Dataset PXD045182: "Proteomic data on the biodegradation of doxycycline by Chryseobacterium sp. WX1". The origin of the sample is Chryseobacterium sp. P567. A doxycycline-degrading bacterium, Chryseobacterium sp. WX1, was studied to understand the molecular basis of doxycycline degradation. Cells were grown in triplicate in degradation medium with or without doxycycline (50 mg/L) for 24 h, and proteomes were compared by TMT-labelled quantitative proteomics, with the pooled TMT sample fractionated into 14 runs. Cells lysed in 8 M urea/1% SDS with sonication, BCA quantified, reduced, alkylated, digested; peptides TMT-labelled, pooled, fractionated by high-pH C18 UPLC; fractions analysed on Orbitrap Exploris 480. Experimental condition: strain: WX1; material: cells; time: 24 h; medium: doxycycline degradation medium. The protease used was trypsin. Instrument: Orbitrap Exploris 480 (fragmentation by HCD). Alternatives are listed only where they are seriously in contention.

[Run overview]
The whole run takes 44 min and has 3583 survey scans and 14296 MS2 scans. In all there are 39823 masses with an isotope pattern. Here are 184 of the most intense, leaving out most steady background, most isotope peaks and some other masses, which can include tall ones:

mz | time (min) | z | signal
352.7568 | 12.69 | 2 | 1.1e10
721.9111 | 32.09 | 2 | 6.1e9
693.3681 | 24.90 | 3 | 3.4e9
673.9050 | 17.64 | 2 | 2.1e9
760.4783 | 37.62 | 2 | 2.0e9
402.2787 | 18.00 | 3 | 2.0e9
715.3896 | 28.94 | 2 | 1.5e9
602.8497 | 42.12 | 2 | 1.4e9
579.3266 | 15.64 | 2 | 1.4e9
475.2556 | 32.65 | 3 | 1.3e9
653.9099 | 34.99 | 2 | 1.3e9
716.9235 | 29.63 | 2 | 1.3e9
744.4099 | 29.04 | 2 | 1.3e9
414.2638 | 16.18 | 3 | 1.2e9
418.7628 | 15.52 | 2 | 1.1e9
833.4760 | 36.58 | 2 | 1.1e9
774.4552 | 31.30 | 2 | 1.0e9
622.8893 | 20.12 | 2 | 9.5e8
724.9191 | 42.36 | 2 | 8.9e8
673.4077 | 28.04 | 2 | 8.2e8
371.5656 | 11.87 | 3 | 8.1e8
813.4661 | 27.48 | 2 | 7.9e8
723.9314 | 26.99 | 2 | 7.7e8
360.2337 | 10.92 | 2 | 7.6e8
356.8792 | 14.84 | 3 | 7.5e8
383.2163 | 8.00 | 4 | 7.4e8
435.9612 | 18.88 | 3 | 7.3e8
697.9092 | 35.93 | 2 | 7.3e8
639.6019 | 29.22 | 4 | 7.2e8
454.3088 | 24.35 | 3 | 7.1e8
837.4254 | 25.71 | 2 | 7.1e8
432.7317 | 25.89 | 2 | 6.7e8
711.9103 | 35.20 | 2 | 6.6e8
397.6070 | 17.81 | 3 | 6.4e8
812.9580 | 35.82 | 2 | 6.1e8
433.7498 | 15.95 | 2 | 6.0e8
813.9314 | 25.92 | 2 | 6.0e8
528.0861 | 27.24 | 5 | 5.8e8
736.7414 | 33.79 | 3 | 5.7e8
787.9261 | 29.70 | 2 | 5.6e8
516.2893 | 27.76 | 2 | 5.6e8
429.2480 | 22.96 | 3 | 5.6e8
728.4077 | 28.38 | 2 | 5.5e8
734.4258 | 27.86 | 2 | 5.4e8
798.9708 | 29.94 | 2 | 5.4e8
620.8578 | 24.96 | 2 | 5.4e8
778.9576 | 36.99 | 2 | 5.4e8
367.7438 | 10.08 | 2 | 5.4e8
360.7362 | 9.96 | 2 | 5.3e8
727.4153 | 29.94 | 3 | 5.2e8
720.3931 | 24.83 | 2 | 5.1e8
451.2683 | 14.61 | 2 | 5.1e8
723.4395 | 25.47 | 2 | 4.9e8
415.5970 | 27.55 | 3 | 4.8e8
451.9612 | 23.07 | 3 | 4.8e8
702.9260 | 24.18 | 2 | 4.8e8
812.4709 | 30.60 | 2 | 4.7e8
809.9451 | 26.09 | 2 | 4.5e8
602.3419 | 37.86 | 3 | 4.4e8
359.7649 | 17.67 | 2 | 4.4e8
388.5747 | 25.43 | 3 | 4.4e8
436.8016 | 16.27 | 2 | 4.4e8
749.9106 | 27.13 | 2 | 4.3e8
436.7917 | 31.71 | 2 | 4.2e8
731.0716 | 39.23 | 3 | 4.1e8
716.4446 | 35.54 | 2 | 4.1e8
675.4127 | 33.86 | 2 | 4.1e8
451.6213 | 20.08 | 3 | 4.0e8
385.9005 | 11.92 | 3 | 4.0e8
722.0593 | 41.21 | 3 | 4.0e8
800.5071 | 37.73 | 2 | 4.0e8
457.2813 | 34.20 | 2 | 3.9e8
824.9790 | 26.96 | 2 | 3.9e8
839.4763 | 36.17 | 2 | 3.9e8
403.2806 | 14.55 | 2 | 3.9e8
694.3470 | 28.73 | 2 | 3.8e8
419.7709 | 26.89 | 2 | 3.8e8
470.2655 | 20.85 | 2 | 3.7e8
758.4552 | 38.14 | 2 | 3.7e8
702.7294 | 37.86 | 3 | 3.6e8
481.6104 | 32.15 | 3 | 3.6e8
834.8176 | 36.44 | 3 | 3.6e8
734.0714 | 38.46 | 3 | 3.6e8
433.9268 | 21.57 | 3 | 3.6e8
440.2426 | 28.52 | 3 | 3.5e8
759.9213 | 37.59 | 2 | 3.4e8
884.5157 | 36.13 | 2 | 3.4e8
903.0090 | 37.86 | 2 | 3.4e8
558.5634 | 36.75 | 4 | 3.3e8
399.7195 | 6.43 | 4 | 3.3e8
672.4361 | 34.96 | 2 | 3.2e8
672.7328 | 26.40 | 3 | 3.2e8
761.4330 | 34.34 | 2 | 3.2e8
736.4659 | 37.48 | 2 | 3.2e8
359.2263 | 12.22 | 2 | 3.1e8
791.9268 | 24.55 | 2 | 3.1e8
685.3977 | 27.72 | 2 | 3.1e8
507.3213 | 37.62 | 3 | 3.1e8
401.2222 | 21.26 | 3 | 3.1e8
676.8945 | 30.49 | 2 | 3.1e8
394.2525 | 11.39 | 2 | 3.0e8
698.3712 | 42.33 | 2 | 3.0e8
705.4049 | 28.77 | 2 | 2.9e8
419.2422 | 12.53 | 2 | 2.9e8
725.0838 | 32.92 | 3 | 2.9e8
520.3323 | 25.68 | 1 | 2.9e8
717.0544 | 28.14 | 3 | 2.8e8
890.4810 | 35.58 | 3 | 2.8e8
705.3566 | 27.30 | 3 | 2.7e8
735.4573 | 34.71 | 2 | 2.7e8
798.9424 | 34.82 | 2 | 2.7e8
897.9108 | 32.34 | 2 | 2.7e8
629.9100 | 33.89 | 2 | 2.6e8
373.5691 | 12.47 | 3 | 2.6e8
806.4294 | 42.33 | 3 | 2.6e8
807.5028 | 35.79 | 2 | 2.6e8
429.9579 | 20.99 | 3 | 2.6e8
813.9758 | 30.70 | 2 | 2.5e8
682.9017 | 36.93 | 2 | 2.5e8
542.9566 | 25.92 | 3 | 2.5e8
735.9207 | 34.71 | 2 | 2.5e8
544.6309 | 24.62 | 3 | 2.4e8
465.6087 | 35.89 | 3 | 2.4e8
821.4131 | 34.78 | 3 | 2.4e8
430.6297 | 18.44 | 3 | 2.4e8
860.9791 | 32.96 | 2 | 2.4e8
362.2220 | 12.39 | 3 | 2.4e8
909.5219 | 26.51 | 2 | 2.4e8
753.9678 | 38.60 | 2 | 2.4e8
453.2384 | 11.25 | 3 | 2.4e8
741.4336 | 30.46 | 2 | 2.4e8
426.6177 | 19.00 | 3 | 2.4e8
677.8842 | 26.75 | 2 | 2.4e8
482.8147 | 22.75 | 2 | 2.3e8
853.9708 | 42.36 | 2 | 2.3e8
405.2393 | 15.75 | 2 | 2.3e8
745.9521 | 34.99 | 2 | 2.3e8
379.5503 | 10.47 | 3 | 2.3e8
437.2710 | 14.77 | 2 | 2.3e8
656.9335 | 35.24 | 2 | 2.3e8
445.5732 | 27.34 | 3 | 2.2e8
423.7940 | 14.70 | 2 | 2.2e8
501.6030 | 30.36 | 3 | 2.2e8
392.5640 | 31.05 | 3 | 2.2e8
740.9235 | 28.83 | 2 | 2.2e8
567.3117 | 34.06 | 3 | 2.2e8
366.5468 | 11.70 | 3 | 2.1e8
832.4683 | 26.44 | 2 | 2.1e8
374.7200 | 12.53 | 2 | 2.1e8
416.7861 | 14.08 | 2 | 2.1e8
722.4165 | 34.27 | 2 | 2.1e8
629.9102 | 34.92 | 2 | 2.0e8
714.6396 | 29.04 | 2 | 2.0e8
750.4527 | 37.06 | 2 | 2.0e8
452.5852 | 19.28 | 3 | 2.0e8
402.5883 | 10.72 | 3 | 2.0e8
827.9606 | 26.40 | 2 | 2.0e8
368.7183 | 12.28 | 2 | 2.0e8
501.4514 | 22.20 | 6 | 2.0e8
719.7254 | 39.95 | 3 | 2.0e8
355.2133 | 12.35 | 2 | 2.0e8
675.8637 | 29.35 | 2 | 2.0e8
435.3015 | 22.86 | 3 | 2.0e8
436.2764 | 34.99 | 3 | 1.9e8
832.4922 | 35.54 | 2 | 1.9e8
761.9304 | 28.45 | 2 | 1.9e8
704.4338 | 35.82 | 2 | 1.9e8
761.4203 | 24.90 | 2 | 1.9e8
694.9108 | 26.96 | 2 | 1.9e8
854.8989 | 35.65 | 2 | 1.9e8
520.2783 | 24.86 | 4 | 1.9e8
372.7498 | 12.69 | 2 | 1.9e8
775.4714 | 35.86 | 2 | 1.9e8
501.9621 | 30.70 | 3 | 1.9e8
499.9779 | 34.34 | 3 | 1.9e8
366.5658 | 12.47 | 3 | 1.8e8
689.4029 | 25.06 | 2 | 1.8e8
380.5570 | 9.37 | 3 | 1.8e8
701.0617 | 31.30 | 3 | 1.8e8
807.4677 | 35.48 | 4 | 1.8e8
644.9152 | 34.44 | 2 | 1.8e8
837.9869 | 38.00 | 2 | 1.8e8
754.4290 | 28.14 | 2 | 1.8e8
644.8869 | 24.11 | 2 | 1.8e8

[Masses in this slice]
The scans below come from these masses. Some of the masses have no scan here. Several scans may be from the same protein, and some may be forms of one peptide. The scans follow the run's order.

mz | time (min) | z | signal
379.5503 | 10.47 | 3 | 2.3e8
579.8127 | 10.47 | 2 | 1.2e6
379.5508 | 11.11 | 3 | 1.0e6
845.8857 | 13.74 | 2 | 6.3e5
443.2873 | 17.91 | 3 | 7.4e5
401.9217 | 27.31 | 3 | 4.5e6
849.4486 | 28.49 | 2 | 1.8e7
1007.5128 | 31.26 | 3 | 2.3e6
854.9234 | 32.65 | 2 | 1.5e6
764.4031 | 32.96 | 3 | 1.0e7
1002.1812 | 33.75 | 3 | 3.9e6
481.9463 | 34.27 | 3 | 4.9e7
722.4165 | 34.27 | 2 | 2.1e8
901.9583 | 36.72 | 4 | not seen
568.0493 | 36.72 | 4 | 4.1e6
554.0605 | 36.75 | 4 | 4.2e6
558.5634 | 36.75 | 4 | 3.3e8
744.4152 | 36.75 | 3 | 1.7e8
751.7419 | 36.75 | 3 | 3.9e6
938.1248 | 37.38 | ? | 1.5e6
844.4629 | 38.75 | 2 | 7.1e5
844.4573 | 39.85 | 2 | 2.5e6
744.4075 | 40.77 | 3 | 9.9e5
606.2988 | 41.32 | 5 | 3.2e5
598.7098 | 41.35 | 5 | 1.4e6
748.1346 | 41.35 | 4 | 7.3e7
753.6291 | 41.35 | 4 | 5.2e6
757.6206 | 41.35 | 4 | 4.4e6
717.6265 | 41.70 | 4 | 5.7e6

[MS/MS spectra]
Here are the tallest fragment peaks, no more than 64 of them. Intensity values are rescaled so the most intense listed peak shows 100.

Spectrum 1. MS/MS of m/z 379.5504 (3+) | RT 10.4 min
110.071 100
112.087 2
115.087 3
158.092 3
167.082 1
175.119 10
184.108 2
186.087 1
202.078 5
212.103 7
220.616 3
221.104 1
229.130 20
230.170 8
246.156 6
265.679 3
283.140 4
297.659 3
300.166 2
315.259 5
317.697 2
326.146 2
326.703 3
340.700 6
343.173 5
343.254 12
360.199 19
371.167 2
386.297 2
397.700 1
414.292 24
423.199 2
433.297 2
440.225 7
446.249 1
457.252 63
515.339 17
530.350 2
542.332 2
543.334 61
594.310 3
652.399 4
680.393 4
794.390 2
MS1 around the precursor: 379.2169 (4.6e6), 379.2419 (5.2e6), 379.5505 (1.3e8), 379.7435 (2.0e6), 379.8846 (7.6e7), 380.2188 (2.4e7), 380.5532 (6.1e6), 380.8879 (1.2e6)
Fragment annotation:
y1	175.119
y2	246.156
y3	360.199
y4	457.252
y4²⁺	229.130
y5	594.310
y5²⁺	297.659
y7	794.390
y7²⁺	397.700
b1	343.254
b2	414.292
b3	543.334
b4	680.393
b4²⁺	340.700
b6²⁺	446.249
y1-NH3	158.092
y3-NH3	343.173
y4-NH3	440.225
y4-NH3²⁺	220.616
a1	315.259
a2	386.297
a3	515.339
a4	652.399
int PN-CO	184.108
int NA	186.087
int PN	212.103
int PNA	283.140
immonium H	110.071
immonium R-NH3	112.087
tag ion	230.170
Likeliest peptide: [TMT6plex]-IAEHPNAR (prob. 99%)
From: Decarboxylase (AOB46_17755, A0A0N0IUN8, Chryseobacterium indologenes)

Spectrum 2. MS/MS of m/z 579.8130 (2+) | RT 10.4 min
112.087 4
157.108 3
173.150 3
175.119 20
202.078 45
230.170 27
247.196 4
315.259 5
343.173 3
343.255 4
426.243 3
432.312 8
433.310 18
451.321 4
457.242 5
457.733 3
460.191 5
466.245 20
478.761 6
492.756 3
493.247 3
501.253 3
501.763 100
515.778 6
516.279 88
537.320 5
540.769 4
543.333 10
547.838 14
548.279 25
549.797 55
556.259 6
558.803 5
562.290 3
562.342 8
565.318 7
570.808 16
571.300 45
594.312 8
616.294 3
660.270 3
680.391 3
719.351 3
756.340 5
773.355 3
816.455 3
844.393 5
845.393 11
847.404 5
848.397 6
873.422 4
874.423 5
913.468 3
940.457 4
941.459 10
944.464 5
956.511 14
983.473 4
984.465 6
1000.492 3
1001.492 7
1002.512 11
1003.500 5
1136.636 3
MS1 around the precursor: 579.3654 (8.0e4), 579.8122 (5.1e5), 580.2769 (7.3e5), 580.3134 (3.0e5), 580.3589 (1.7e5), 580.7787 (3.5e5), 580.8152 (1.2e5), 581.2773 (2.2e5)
Fragment annotation: none made
Likeliest peptide: unidentified

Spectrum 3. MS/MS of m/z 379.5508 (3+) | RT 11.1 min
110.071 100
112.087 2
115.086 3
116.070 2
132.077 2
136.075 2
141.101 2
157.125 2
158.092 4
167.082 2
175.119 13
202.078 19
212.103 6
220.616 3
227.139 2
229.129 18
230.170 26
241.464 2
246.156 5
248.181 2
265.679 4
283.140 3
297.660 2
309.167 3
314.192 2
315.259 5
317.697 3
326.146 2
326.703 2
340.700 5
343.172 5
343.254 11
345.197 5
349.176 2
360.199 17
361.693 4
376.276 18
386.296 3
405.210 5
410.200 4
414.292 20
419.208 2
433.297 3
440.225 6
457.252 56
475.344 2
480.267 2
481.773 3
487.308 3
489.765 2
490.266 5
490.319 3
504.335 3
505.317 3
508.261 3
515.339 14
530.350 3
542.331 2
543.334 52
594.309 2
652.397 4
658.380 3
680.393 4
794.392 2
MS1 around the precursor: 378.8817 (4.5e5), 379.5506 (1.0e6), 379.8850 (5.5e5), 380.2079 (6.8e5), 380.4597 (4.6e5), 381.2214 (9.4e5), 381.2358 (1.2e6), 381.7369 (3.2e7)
The same precursor as scan 1. Recurring here: scan 1's y1, y2, y3, y4, y4²⁺, y5, y5²⁺ and y7.
Fragment annotation:
y1	175.119
y2	246.156
y3	360.199
y4	457.252
y4²⁺	229.129
y5	594.309
y5²⁺	297.660
y7	794.392
b1	343.254
b2	414.292
b3	543.334
b4	680.393
b4²⁺	340.700
y1-NH3	158.092
y3-NH3	343.172
y4-NH3	440.225
y4-NH3²⁺	220.616
a1	315.259
a2	386.296
a3	515.339
a4	652.397
int PN	212.103
int PNA	283.140
immonium H	110.071
immonium R-NH3	112.087
tag ion	230.170
Likeliest peptide: [TMT6plex]-IAEHPNAR (prob. 99%)
From: Decarboxylase (AOB46_17755, A0A0N0IUN8, Chryseobacterium indologenes)

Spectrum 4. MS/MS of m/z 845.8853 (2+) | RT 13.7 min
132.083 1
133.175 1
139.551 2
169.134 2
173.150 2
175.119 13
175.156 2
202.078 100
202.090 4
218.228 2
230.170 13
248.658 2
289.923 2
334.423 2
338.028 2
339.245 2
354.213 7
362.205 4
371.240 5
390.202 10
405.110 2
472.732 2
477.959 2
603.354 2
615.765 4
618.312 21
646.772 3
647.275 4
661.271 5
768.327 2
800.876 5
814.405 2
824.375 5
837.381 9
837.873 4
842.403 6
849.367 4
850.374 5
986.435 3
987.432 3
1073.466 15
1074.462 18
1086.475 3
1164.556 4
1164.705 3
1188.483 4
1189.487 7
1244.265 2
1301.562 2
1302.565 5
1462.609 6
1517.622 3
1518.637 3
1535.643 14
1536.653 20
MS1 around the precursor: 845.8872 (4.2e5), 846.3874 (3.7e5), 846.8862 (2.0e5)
Fragment annotation:
y1	175.119
y3	371.240
y7	849.367
y8	986.435
y9	1073.466
y10	1188.483
y11	1301.562
b1	390.202
b3	618.312
b5	842.403
y3-NH3	354.213
a1	362.205
a5	814.405
prec-NH3²⁺	837.381
tag ion	230.170
y8 isotope	987.432
y9 isotope	1074.462
Likeliest peptide: [TMT6plex]-C[Carbamidomethyl]IDSHTC[Carbamidomethyl]GC[Carbamidomethyl]PVR (prob. 99%)
From: 4-hydroxyproline epimerase (EU348_07835, A0A411DLF8, Chryseobacterium indologenes)

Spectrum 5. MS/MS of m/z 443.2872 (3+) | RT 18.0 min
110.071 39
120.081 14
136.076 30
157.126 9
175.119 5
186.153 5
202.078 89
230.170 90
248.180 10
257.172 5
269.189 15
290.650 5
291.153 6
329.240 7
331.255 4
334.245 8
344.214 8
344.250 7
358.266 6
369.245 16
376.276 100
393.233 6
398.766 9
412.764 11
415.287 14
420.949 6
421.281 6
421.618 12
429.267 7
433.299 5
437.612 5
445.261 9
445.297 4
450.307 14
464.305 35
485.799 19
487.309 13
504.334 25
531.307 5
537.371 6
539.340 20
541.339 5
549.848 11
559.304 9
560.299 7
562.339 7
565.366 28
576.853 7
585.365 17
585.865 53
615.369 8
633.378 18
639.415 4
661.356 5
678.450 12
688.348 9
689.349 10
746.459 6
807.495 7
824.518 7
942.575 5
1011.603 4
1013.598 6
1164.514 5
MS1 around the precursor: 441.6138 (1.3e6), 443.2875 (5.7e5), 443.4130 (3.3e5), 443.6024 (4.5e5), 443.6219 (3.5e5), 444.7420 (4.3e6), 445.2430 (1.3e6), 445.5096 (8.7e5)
Fragment annotation:
y1	376.276
y2	504.334
y3	633.378
y4	746.459
y6	942.575
b5	824.518
b5²⁺	412.764
y1-H2O	358.266
y2-NH3	487.309
y3-H2O	615.369
b3-NH3	565.366
b4-NH3	678.450
b5-NH3	807.495
prec-NH3³⁺	437.612
tag ion	230.170
Likeliest peptide: [TMT6plex]-RPVLEQK[TMT6plex] (prob. 99%)
From: Histidinol dehydrogenase (hisD, A0A411DTT5, Chryseobacterium indologenes)

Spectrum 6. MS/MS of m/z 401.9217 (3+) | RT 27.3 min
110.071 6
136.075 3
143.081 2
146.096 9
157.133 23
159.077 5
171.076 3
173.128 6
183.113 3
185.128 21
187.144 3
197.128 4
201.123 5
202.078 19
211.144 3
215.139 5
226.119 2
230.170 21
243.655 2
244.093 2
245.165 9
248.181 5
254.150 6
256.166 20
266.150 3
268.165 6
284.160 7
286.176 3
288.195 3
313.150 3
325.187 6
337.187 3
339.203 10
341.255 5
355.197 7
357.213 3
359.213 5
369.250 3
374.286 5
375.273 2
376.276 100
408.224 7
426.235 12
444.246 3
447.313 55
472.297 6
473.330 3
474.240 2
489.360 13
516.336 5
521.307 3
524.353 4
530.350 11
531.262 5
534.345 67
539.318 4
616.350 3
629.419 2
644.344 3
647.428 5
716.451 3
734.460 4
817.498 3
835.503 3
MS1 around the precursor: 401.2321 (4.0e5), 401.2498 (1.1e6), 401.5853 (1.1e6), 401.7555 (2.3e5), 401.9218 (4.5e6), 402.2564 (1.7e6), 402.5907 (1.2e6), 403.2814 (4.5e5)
Fragment annotation:
y1	376.276
y2	447.313
y3	534.345
y4	647.428
y5	734.460
y6	835.503
b2	185.128
b3	256.166
b4	369.250
y3-H2O	516.336
y4-H2O	629.419
y5-H2O	716.451
y6-H2O	817.498
b6-H2O	539.318
a2	157.133
a4	341.255
int AA	143.081
int SA	159.077
int SL-CO	173.128
int SL-H2O	183.113
int IT-CO	187.144
int IT-H2O	197.128
int SL	201.123
int IT	215.139
int AIT-H2O	268.165
int AIT	286.176
int AAIT	357.213
tag ion	230.170
Likeliest peptide: IAAITSLSAK[TMT6plex] (prob. 99%)
From: a variant or close relative of Elongation factor Ts (tsf, A0A411DHV7, Chryseobacterium indologenes)

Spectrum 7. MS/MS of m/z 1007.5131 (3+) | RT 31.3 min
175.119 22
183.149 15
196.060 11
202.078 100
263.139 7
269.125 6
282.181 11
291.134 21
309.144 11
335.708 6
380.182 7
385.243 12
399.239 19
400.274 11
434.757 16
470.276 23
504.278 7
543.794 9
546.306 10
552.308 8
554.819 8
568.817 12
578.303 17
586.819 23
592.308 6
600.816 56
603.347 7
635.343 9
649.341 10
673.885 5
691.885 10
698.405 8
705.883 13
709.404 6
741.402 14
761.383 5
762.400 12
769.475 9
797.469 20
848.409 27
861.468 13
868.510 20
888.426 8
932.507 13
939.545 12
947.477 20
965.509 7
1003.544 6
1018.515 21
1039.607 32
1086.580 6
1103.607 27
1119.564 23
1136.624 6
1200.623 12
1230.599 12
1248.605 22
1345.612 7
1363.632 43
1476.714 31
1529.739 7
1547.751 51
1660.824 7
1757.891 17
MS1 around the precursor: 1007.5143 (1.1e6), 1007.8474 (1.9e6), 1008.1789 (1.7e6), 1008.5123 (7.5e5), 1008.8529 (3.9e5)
Fragment annotation:
y1	175.119
y4	504.278
y6	761.383
y7	848.409
y8	947.477
y9	1018.515
b2	400.274
b5	762.400
b6	861.468
b7	932.507
b8	1003.544
b5-CH4SO	698.405
b6-CH4SO	797.469
b7-CH4SO	868.510
b8-CH4SO	939.545
int PIA	282.181
Likeliest peptide: [TMT6plex]-AVSM[Oxidation]QVAAMNPIALDENAVSQETIDR picked at isotope +2 (prob. 98%)
From: a variant or close relative of Elongation factor Ts (tsf, A0A411DHV7, Chryseobacterium indologenes)

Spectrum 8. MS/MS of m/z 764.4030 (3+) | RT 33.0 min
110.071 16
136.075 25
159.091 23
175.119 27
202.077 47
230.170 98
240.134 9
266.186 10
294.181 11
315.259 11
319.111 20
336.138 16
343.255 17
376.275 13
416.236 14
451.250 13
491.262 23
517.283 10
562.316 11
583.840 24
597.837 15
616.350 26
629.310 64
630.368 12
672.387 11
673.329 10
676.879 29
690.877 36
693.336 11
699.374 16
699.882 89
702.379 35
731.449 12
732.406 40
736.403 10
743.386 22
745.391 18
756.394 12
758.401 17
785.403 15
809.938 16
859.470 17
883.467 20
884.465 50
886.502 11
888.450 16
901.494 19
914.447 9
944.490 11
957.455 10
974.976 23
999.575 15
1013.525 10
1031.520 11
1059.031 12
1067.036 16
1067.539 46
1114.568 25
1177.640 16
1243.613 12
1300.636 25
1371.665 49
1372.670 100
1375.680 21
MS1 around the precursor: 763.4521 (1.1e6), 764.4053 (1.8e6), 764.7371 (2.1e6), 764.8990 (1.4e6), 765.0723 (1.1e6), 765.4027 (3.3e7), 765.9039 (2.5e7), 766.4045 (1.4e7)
Fragment annotation:
y1	175.119
y5	673.329
y9²⁺	702.379
y14²⁺	974.976
b1	343.255
b4	630.368
b6	888.450
b10²⁺	809.938
b11²⁺	883.467
a1	315.259
prec-H2O³⁺	758.401
immonium Y	136.075
tag ion	230.170
Likeliest peptide: [TMT6plex]-IASEEEPK[TMT6plex]FEFYTSR (prob. 90%)
From: Decarboxylase (AOB46_17755, A0A0N0IUN8, Chryseobacterium indologenes)

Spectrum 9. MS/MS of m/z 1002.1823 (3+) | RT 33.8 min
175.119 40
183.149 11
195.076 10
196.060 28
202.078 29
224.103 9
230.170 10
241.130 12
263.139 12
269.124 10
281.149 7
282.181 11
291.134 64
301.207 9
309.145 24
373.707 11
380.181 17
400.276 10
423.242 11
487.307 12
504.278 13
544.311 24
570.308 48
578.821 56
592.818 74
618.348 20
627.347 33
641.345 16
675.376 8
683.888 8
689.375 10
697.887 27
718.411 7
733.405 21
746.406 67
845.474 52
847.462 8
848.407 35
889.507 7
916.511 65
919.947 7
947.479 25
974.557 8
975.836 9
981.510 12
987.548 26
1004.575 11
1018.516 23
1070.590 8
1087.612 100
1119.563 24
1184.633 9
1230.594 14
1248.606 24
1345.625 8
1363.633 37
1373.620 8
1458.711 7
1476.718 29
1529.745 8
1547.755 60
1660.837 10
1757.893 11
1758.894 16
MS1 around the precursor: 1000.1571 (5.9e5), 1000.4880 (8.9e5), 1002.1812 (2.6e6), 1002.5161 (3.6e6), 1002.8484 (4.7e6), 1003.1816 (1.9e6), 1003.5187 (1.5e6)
Fragment annotation:
y1	175.119
y4	504.278
y7	848.407
y8	947.479
y9	1018.516
b1	301.207
b2	400.276
b3	487.307
b4	618.348
b5	746.406
b6	845.474
b7	916.511
b8	987.548
a5	718.411
int PIA	282.181
tag ion	230.170
Likeliest peptide: [TMT6plex]-AVSMQVAAMNPIALDENAVSQETIDR picked at isotope +2 (prob. 95%)
From: a variant or close relative of Elongation factor Ts (tsf, A0A411DHV7, Chryseobacterium indologenes)

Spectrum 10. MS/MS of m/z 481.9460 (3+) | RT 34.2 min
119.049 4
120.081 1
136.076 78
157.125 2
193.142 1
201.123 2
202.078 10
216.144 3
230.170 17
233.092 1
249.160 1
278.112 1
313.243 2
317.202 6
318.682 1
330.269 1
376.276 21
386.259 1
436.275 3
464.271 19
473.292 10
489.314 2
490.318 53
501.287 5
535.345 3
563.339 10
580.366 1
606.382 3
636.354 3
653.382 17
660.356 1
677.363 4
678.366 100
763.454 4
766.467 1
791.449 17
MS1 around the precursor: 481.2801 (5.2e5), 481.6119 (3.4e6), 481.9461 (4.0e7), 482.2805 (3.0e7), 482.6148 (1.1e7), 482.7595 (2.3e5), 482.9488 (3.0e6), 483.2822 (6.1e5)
Fragment annotation:
y1	376.276
y2	490.318
y3	653.382
y4	766.467
b1	317.202
b2	464.271
b3	563.339
b4	678.366
b5	791.449
y2-NH3	473.292
y3-NH3	636.354
y3-NH3²⁺	318.682
b4-H2O	660.356
a2	436.275
a3	535.345
a5	763.454
int YN	278.112
immonium F	120.081
immonium Y	136.076
tag ion	230.170
Likeliest peptide: [TMT6plex]-SFVDLYNK[TMT6plex] (prob. 99%)
From: Valine--tRNA ligase (valS, A0A1N7QT13, Chryseobacterium gambrini)

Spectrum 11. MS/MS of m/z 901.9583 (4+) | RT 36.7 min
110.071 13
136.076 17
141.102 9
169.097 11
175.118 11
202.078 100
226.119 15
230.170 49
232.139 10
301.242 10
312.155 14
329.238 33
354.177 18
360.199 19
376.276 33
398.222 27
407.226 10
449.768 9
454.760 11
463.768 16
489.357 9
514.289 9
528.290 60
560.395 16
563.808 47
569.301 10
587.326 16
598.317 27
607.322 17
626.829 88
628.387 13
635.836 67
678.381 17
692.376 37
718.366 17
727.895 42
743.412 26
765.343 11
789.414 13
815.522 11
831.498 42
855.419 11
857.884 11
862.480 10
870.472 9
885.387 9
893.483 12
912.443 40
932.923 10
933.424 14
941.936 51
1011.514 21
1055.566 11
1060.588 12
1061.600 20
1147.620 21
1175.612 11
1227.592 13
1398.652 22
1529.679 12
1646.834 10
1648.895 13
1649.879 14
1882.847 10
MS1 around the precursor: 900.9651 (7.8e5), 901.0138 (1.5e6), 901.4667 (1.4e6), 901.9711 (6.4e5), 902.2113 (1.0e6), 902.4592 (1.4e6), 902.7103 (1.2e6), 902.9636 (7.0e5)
Fragment annotation: none made
Likeliest peptide: none found

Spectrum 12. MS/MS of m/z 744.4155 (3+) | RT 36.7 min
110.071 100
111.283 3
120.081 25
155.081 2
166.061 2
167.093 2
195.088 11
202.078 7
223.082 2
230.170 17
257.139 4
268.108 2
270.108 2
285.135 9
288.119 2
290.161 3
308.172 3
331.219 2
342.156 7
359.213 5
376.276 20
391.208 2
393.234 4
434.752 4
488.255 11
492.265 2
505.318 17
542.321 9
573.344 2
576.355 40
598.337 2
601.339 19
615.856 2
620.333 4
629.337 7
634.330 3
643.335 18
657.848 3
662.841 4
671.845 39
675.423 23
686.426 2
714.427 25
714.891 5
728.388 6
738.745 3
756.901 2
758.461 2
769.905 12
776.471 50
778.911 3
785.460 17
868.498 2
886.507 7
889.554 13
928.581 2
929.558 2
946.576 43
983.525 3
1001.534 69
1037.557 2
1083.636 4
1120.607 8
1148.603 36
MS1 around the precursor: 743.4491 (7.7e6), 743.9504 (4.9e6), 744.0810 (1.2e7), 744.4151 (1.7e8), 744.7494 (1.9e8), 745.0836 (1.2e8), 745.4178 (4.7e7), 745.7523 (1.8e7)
Fragment annotation:
y1	376.276
y2	505.318
y3	576.355
y4	675.423
y5	776.471
y6	889.554
y7	946.576
y8	1083.636
y8²⁺	542.321
y9²⁺	615.856
b1	359.213
b2	488.255
b3	601.339
b4	714.427
b5	785.460
b6	886.507
b7	1001.534
b8	1148.603
b9²⁺	643.335
b10²⁺	671.845
b11²⁺	728.388
b12²⁺	778.911
y5-H2O	758.461
y7-NH3	929.558
y11-H2O²⁺	714.891
b6-H2O	868.498
b7-H2O	983.525
b9-H2O²⁺	634.330
b10-H2O²⁺	662.841
b12-H2O²⁺	769.905
a1	331.219
a3	573.344
a4	686.426
a8	1120.607
prec-NH3³⁺	738.745
int HG-CO	167.093
int HG	195.088
int FH-CO	257.139
int ATD-H2O	270.108
int FH	285.135
int ATD	288.119
int HGI	308.172
int FHG	342.156
immonium H	110.071
immonium F	120.081
tag ion	230.170
Likeliest peptide: [TMT6plex]-EELLATDFHGITVAEK[TMT6plex] (prob. 99%)
From: Elongation factor Ts (tsf, A0A411DHV7, Chryseobacterium indologenes)

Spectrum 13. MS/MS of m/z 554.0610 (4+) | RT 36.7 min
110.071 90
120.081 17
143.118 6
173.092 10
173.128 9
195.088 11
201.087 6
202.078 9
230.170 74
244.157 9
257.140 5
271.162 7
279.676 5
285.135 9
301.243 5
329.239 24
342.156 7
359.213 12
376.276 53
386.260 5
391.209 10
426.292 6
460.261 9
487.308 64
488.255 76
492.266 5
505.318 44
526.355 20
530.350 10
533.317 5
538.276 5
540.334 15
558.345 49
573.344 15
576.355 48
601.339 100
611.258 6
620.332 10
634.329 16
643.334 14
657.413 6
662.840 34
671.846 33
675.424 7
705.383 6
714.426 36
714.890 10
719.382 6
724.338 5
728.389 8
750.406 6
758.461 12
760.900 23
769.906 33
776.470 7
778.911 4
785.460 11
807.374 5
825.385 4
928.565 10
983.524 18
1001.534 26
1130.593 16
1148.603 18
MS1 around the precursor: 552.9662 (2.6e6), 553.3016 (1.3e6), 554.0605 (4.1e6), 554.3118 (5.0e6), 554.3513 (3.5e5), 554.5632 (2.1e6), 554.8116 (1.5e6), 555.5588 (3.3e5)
Fragment annotation: none made
Likeliest peptide: no confident match

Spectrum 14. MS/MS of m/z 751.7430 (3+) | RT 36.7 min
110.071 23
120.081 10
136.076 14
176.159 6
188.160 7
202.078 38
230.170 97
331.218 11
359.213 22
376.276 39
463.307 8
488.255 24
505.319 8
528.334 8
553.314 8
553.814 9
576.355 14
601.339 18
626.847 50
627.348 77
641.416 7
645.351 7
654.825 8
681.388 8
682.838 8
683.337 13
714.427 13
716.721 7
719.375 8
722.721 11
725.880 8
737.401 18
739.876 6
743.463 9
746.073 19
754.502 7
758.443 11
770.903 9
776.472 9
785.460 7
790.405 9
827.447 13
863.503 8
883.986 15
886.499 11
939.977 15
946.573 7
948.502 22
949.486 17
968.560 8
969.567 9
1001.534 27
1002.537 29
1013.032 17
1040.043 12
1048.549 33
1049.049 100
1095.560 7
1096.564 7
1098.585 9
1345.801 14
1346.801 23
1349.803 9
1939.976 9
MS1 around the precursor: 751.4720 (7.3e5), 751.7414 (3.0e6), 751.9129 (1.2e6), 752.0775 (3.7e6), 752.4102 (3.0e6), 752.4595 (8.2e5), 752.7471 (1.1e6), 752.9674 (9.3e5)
Fragment annotation: none made
Likeliest peptide: unassigned

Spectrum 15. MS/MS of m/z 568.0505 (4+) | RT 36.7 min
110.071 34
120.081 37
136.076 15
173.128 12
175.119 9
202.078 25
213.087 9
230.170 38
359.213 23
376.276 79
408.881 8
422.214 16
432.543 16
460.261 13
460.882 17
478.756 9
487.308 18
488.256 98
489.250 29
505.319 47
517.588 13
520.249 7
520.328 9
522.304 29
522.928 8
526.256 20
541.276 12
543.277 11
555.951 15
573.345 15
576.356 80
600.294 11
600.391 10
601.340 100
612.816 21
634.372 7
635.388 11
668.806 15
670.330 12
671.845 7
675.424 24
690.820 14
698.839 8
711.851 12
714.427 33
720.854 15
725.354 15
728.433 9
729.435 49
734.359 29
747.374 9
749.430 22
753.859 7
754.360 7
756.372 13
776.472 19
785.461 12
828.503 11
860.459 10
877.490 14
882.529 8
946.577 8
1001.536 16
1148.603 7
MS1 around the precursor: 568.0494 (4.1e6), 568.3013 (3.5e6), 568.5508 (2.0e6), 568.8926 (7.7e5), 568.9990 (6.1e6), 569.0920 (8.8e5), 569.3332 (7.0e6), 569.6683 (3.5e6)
Fragment annotation: none made
Likeliest peptide: unidentified

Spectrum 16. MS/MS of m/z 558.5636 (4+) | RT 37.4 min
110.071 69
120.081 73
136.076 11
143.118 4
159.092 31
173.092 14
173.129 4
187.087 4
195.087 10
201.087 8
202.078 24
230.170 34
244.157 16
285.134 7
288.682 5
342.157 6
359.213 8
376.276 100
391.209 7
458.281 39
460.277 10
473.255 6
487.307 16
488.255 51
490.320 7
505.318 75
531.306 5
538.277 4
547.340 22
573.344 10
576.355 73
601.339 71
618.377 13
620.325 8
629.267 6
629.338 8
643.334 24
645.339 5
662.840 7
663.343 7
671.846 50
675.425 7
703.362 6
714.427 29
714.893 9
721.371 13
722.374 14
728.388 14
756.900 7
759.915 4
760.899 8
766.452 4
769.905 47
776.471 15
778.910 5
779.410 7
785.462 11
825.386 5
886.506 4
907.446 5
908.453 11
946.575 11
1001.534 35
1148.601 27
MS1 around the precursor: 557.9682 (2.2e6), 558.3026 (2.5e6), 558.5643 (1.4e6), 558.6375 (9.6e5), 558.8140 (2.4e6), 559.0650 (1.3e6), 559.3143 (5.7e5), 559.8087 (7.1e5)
The same neutral mass as scan 12, at another charge. Recurring here: that scan's b11²⁺, b12²⁺, y1, y2, y3, y4, y5 and y7.
Fragment annotation:
y1	376.276
y2	505.318
y3	576.355
y3²⁺	288.682
y4	675.425
y5	776.471
y7	946.575
b1	359.213
b2	488.255
b3	601.339
b4	714.427
b5	785.462
b6	886.506
b7	1001.534
b8	1148.601
b9²⁺	643.334
b10²⁺	671.846
b11²⁺	728.388
b12²⁺	778.910
y2-H2O	487.307
y2-H2O²⁺	244.157
y11-H2O²⁺	714.893
b10-H2O²⁺	662.840
b12-H2O²⁺	769.905
a3	573.344
int AT	173.092
int HG	195.087
int AE	201.087
int FH	285.134
int FHG	342.157
immonium H	110.071
immonium F	120.081
tag ion	230.170
b10-H2O²⁺ isotope	663.343
b12²⁺ isotope	779.410
Likeliest peptide: [TMT6plex]-EELLATDFHGITVAEK[TMT6plex] (prob. 99%)
From: Elongation factor Ts (tsf, A0A411DHV7, Chryseobacterium indologenes)

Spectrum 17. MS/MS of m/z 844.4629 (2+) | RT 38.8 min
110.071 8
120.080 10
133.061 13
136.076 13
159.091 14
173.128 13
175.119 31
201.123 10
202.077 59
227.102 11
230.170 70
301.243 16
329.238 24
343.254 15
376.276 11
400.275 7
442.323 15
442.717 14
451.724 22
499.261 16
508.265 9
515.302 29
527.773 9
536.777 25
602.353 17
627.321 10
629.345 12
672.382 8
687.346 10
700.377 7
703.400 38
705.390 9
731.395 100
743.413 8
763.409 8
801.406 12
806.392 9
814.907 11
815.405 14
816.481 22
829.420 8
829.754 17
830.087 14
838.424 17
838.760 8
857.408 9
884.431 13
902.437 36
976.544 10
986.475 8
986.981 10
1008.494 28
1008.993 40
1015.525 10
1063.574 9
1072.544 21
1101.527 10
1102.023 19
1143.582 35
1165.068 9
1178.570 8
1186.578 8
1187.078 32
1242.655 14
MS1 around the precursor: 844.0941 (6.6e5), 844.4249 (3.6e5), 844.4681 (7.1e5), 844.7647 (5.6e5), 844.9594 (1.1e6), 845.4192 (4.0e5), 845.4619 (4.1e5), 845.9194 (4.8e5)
Fragment annotation:
y1	133.061
b1	329.238
b4	687.346
b6	902.437
b7	1015.525
b8	1072.544
b9	1143.582
b10	1242.655
b6-H2O	884.431
a1	301.243
tag ion	230.170
Likeliest peptide: [TMT6plex]-VNEDNTLGAVISLN (prob. 90%)
From: Elongation factor Ts (tsf, A0A411DHV7, Chryseobacterium indologenes)

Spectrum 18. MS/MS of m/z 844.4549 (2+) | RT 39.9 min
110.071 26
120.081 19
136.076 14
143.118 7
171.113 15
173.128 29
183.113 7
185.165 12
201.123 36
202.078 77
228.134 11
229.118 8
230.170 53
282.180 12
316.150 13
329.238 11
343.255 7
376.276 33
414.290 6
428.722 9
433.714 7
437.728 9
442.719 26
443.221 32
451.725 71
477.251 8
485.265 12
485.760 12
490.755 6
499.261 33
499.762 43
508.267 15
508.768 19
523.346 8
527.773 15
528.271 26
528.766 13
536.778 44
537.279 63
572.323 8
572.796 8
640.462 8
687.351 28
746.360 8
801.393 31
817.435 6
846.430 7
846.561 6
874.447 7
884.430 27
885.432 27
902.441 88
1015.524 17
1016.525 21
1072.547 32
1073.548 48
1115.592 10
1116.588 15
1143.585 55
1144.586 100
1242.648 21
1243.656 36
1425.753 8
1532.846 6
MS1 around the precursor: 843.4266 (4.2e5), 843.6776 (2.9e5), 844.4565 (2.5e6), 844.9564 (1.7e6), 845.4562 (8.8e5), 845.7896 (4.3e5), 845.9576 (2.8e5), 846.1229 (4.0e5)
Same precursor as scan 17. Recurring here: scan 17's b1, b4, b6, b7, b8, b9 and b10.
Fragment annotation:
y11	1116.588
b1	329.238
b3	572.323
b4	687.351
b5	801.393
b6	902.441
b7	1015.524
b8	1072.547
b9	1143.585
b10	1242.648
y2-H2O	228.134
y2-NH3	229.118
y3-NH3	316.150
b6-H2O	884.430
b12-NH3	1425.753
a6	874.447
a9	1115.592
tag ion	230.170
b6-H2O isotope	885.432
b7 isotope	1016.525
Likeliest peptide: [TMT6plex]-VNEDNTLGAVISLN (prob. 99%)
From: Elongation factor Ts (tsf, A0A411DHV7, Chryseobacterium indologenes)

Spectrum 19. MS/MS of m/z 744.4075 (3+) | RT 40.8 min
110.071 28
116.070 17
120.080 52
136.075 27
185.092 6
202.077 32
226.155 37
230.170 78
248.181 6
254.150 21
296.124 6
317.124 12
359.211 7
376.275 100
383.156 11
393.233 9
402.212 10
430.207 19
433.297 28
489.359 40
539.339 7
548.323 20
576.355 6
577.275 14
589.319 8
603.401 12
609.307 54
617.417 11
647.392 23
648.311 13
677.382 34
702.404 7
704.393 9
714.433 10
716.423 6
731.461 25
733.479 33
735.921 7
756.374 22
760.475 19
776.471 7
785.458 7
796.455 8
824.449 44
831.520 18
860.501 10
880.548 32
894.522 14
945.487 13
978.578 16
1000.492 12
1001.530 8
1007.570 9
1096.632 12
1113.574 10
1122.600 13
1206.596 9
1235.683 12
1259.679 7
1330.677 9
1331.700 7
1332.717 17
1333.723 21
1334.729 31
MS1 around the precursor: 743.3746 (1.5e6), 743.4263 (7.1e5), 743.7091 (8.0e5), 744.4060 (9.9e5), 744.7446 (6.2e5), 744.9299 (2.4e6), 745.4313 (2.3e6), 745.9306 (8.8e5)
Same precursor as scan 12, but 4 min later. Recurring here: that scan's b1, b5, b7, y1, y3 and y5.
Fragment annotation:
y1	376.275
y3	576.355
y5	776.471
b1	359.211
b5	785.458
b7	1001.530
immonium H	110.071
immonium F	120.080
tag ion	230.170
Likeliest peptide: [TMT6plex]-EELLATDFHGITVAEK[TMT6plex] (prob. 60%)
From: Elongation factor Ts (tsf, A0A411DHV7, Chryseobacterium indologenes), if the peptide is right

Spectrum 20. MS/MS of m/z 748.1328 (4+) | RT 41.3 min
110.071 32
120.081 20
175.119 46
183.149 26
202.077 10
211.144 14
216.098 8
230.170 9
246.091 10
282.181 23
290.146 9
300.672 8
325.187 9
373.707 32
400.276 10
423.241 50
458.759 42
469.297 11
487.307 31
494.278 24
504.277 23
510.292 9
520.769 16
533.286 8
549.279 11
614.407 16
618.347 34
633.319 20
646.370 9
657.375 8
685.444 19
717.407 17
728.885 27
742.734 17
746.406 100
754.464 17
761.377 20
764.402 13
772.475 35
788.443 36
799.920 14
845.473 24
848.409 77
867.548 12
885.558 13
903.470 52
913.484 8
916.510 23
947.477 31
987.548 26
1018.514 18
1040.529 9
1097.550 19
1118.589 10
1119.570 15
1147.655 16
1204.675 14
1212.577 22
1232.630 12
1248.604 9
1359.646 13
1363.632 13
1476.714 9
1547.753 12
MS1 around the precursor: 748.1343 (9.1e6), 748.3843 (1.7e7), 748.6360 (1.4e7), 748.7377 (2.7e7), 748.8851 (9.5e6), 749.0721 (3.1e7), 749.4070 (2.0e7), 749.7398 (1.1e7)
Fragment annotation:
y1	175.119
y2	290.146
y4	504.277
y5	633.319
y6	761.377
y7	848.409
y8	947.477
y9	1018.514
y10	1119.570
y11	1248.604
y12	1363.632
y13	1476.714
y14	1547.753
b2	400.276
b3	487.307
b4	618.347
b5	746.406
b6	845.473
b7	916.510
b8	987.548
b9	1118.589
b10	1232.630
b3-H2O	469.297
int PI-CO	183.149
int PI	211.144
int SQ	216.098
int MN	246.091
int PIA	282.181
int NPI	325.187
int PIALD	510.292
tag ion	230.170
Likeliest peptide: [TMT6plex]-AVSMQVAAMNPIALDETAVSQETIDR (prob. 99%)
From: Elongation factor Ts (tsf, A0A411DHV7, Chryseobacterium indologenes)

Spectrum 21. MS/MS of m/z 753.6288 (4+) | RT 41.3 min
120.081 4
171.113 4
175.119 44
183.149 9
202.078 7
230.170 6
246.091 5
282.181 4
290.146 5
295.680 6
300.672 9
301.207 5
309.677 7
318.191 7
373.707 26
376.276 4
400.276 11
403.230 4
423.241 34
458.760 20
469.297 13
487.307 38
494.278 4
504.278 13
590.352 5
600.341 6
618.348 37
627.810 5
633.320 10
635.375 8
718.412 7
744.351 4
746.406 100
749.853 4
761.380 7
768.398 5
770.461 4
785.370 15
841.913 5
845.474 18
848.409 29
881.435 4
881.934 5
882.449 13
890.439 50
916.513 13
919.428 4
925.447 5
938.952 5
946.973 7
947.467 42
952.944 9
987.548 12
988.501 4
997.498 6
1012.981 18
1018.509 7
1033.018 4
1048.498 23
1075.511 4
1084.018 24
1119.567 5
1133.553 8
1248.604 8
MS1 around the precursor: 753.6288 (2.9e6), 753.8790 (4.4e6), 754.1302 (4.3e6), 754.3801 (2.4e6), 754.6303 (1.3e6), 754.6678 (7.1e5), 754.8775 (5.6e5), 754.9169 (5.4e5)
Relative to scan 20, the neutral mass is about 21.98 Da heavier. Recurring here: that scan's y2, y4, y5, y6, y7, y9, y10 and y11.
Fragment annotation:
y1	175.119
y2	290.146
y3	403.230
y4	504.278
y5	633.320
y6	761.380
y7	848.409
y9	1018.509
y10	1119.567
y11	1248.604
y13²⁺	749.853
y14²⁺	785.370
y15²⁺	841.913
y16²⁺	890.439
y18²⁺	1012.981
y19²⁺	1048.498
y20²⁺	1084.018
y21²⁺	1133.553
b1	301.207
b2	400.276
b3	487.307
b4	618.348
b5	746.406
b6	845.474
b7	916.513
b8	987.548
y6-NH3	744.351
y16-H2O²⁺	881.435
y16-NH3²⁺	881.934
y17-NH3²⁺	938.952
y20-NH3²⁺	1075.511
b3-H2O	469.297
b4-H2O	600.341
a4	590.352
a5	718.412
int VA	171.113
int MN	246.091
int PIA	282.181
tag ion	230.170
Likeliest peptide: [TMT6plex]-AVSMQVAAMNPIALDETAVSQETIDR with a sodium ion in place of a proton (+21.982 Da) (unlocalised) (prob. 90%)
From: Elongation factor Ts (tsf, A0A411DHV7, Chryseobacterium indologenes)

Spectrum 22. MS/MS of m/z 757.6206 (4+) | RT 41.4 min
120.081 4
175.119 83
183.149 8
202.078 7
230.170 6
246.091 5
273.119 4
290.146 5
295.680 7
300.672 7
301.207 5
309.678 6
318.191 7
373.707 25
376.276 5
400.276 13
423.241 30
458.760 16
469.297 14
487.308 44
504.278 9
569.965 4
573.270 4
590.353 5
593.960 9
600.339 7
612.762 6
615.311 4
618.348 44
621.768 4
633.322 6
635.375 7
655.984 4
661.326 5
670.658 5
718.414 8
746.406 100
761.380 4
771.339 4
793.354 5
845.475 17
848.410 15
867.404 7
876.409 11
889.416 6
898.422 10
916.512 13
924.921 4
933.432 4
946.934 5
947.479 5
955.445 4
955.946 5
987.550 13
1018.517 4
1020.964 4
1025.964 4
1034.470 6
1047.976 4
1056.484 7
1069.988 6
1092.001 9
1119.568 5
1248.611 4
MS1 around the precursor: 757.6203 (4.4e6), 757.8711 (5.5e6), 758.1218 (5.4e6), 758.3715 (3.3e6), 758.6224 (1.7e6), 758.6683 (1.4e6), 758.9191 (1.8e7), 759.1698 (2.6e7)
Relative to scan 20, the neutral mass is about 37.95 Da heavier. Recurring here: that scan's y4, y5, y6, y7, y8, y9, y10 and y11.
Fragment annotation:
y1	175.119
y2	290.146
y4	504.278
y5	633.322
y6	761.380
y7	848.410
y8	947.479
y9	1018.517
y10	1119.568
y11	1248.611
y14²⁺	793.354
y16²⁺	898.422
y17²⁺	955.445
y18²⁺	1020.964
y19²⁺	1056.484
y20²⁺	1092.001
b1	301.207
b2	400.276
b3	487.308
b4	618.348
b5	746.406
b6	845.475
b7	916.512
b8	987.550
y2-NH3	273.119
y5-H2O	615.311
y16-H2O²⁺	889.416
y17-NH3²⁺	946.934
y19-NH3²⁺	1047.976
b3-H2O	469.297
b4-H2O	600.339
a4	590.353
a5	718.414
int MN	246.091
tag ion	230.170
y17²⁺ isotope	955.946
Likeliest peptide: [TMT6plex]-AVSMQVAAMNPIALDETAVSQETIDR with a calcium ion in place of two protons (+37.947 Da) (unlocalised) (prob. 90%)
From: Elongation factor Ts (tsf, A0A411DHV7, Chryseobacterium indologenes)

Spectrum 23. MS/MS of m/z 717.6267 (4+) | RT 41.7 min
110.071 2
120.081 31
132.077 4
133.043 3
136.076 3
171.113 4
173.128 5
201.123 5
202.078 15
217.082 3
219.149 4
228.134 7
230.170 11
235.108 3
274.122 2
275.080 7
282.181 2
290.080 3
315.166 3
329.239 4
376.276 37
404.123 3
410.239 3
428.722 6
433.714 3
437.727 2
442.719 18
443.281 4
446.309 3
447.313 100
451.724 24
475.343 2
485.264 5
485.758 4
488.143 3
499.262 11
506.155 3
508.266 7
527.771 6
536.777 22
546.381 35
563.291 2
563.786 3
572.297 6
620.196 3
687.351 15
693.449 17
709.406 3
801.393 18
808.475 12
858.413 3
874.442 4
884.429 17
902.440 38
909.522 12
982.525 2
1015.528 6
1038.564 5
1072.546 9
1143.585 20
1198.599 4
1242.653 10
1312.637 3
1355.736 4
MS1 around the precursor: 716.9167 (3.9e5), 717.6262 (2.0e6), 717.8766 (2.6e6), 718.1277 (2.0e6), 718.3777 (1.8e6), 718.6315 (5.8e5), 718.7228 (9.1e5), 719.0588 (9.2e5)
Compared with scan 17, the neutral mass is about 1179.57 Da heavier. Shared peaks include scan 17's b1, b4, b6, b7, b8, b9 and b10. Moved by the same mass: scan 17's y1 to 1312.637 (y9 here).
Fragment annotation:
y1	376.276
y2	447.313
y3	546.381
y4	693.449
y5	808.475
y6	909.522
y7	1038.564
y8	1198.599
y9	1312.637
b1	329.239
b2	443.281
b4	687.351
b5	801.393
b6	902.440
b7	1015.528
b8	1072.546
b9	1143.585
b10	1242.653
b11	1355.736
b6-H2O	884.429
a6	874.442
int LG	171.113
int IS-CO	173.128
int IS	201.123
int TD	217.082
int LN	228.134
int NC[Carbamidomethyl]	275.080
int C[Carbamidomethyl]E	290.080
int SLN	315.166
int NC[Carbamidomethyl]E	404.123
int C[Carbamidomethyl]ETD	506.155
immonium F	120.081
immonium C(cam)	133.043
tag ion	230.170
Likeliest peptide: [TMT6plex]-VNEDNTLGAVISLNC[Carbamidomethyl]ETDFVAK[TMT6plex] (prob. 99%)
From: Elongation factor Ts (tsf, A0A411DHV7, Chryseobacterium indologenes)

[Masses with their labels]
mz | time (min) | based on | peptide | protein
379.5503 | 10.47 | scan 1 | [TMT6plex]-IAEHPNAR | Decarboxylase (A0A0N0IUN8)
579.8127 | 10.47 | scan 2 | not assigned | -
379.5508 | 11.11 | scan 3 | [TMT6plex]-IAEHPNAR | Decarboxylase (A0A0N0IUN8)
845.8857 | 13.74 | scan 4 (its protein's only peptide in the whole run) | [TMT6plex]-C[Carbamidomethyl]IDSHTC[Carbamidomethyl]GC[Carbamidomethyl]PVR | 4-hydroxyproline epimerase (A0A411DLF8) (rests on one peptide)
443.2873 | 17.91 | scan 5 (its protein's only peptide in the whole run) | [TMT6plex]-RPVLEQK[TMT6plex] | hisD (rests on one peptide)
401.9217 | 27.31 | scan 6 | IAAITSLSAK[TMT6plex] | a variant or close relative of tsf
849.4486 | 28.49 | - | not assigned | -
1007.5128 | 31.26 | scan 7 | [TMT6plex]-AVSM[Oxidation]QVAAMNPIALDENAVSQETIDR picked at isotope +2 | a variant or close relative of tsf
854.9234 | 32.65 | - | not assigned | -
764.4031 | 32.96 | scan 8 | [TMT6plex]-IASEEEPK[TMT6plex]FEFYTSR | Decarboxylase (A0A0N0IUN8)
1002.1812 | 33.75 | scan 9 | [TMT6plex]-AVSMQVAAMNPIALDENAVSQETIDR picked at isotope +2 | a variant or close relative of tsf
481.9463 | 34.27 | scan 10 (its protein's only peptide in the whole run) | [TMT6plex]-SFVDLYNK[TMT6plex] | valS (rests on one peptide)
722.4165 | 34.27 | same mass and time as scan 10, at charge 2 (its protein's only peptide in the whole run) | [TMT6plex]-SFVDLYNK[TMT6plex] | valS (rests on one peptide)
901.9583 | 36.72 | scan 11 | not assigned | -
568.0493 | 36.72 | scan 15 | not assigned | -
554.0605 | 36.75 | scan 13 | not assigned | -
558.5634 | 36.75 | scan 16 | [TMT6plex]-EELLATDFHGITVAEK[TMT6plex] | tsf
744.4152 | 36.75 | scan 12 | [TMT6plex]-EELLATDFHGITVAEK[TMT6plex] | tsf
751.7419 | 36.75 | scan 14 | not assigned | -
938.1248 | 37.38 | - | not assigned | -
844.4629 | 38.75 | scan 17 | [TMT6plex]-VNEDNTLGAVISLN | tsf
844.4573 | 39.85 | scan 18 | [TMT6plex]-VNEDNTLGAVISLN | tsf
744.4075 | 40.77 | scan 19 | [TMT6plex]-EELLATDFHGITVAEK[TMT6plex] (uncertain) | tsf, if the peptide is right
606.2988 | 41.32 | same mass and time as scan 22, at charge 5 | [TMT6plex]-AVSMQVAAMNPIALDETAVSQETIDR + a calcium ion in place of two protons (+37.947 Da) (site open) | tsf
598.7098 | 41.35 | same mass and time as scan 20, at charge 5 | [TMT6plex]-AVSMQVAAMNPIALDETAVSQETIDR | tsf
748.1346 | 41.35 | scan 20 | [TMT6plex]-AVSMQVAAMNPIALDETAVSQETIDR | tsf
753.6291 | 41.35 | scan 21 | [TMT6plex]-AVSMQVAAMNPIALDETAVSQETIDR with a sodium ion in place of a proton (+21.982 Da) (unlocalised) | tsf
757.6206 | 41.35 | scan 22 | [TMT6plex]-AVSMQVAAMNPIALDETAVSQETIDR and a calcium ion in place of two protons (+37.947 Da), position not fixed by the fragments | tsf
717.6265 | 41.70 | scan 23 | [TMT6plex]-VNEDNTLGAVISLNC[Carbamidomethyl]ETDFVAK[TMT6plex] | tsf

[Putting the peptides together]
- Scans 1, 3 and 8: 2 peptides of Decarboxylase (AOB46_17755, A0A0N0IUN8, Chryseobacterium indologenes). These scans cover residues 180-194 and 210-217 of its 464 residues.
- Scans 6, 7, 9, 12, 16, 17, 18, 20, 21, 22 and 23: 6 peptides of Elongation factor Ts (tsf, A0A411DHV7, Chryseobacterium indologenes) or of its close relatives. Scan 19 may belong here too.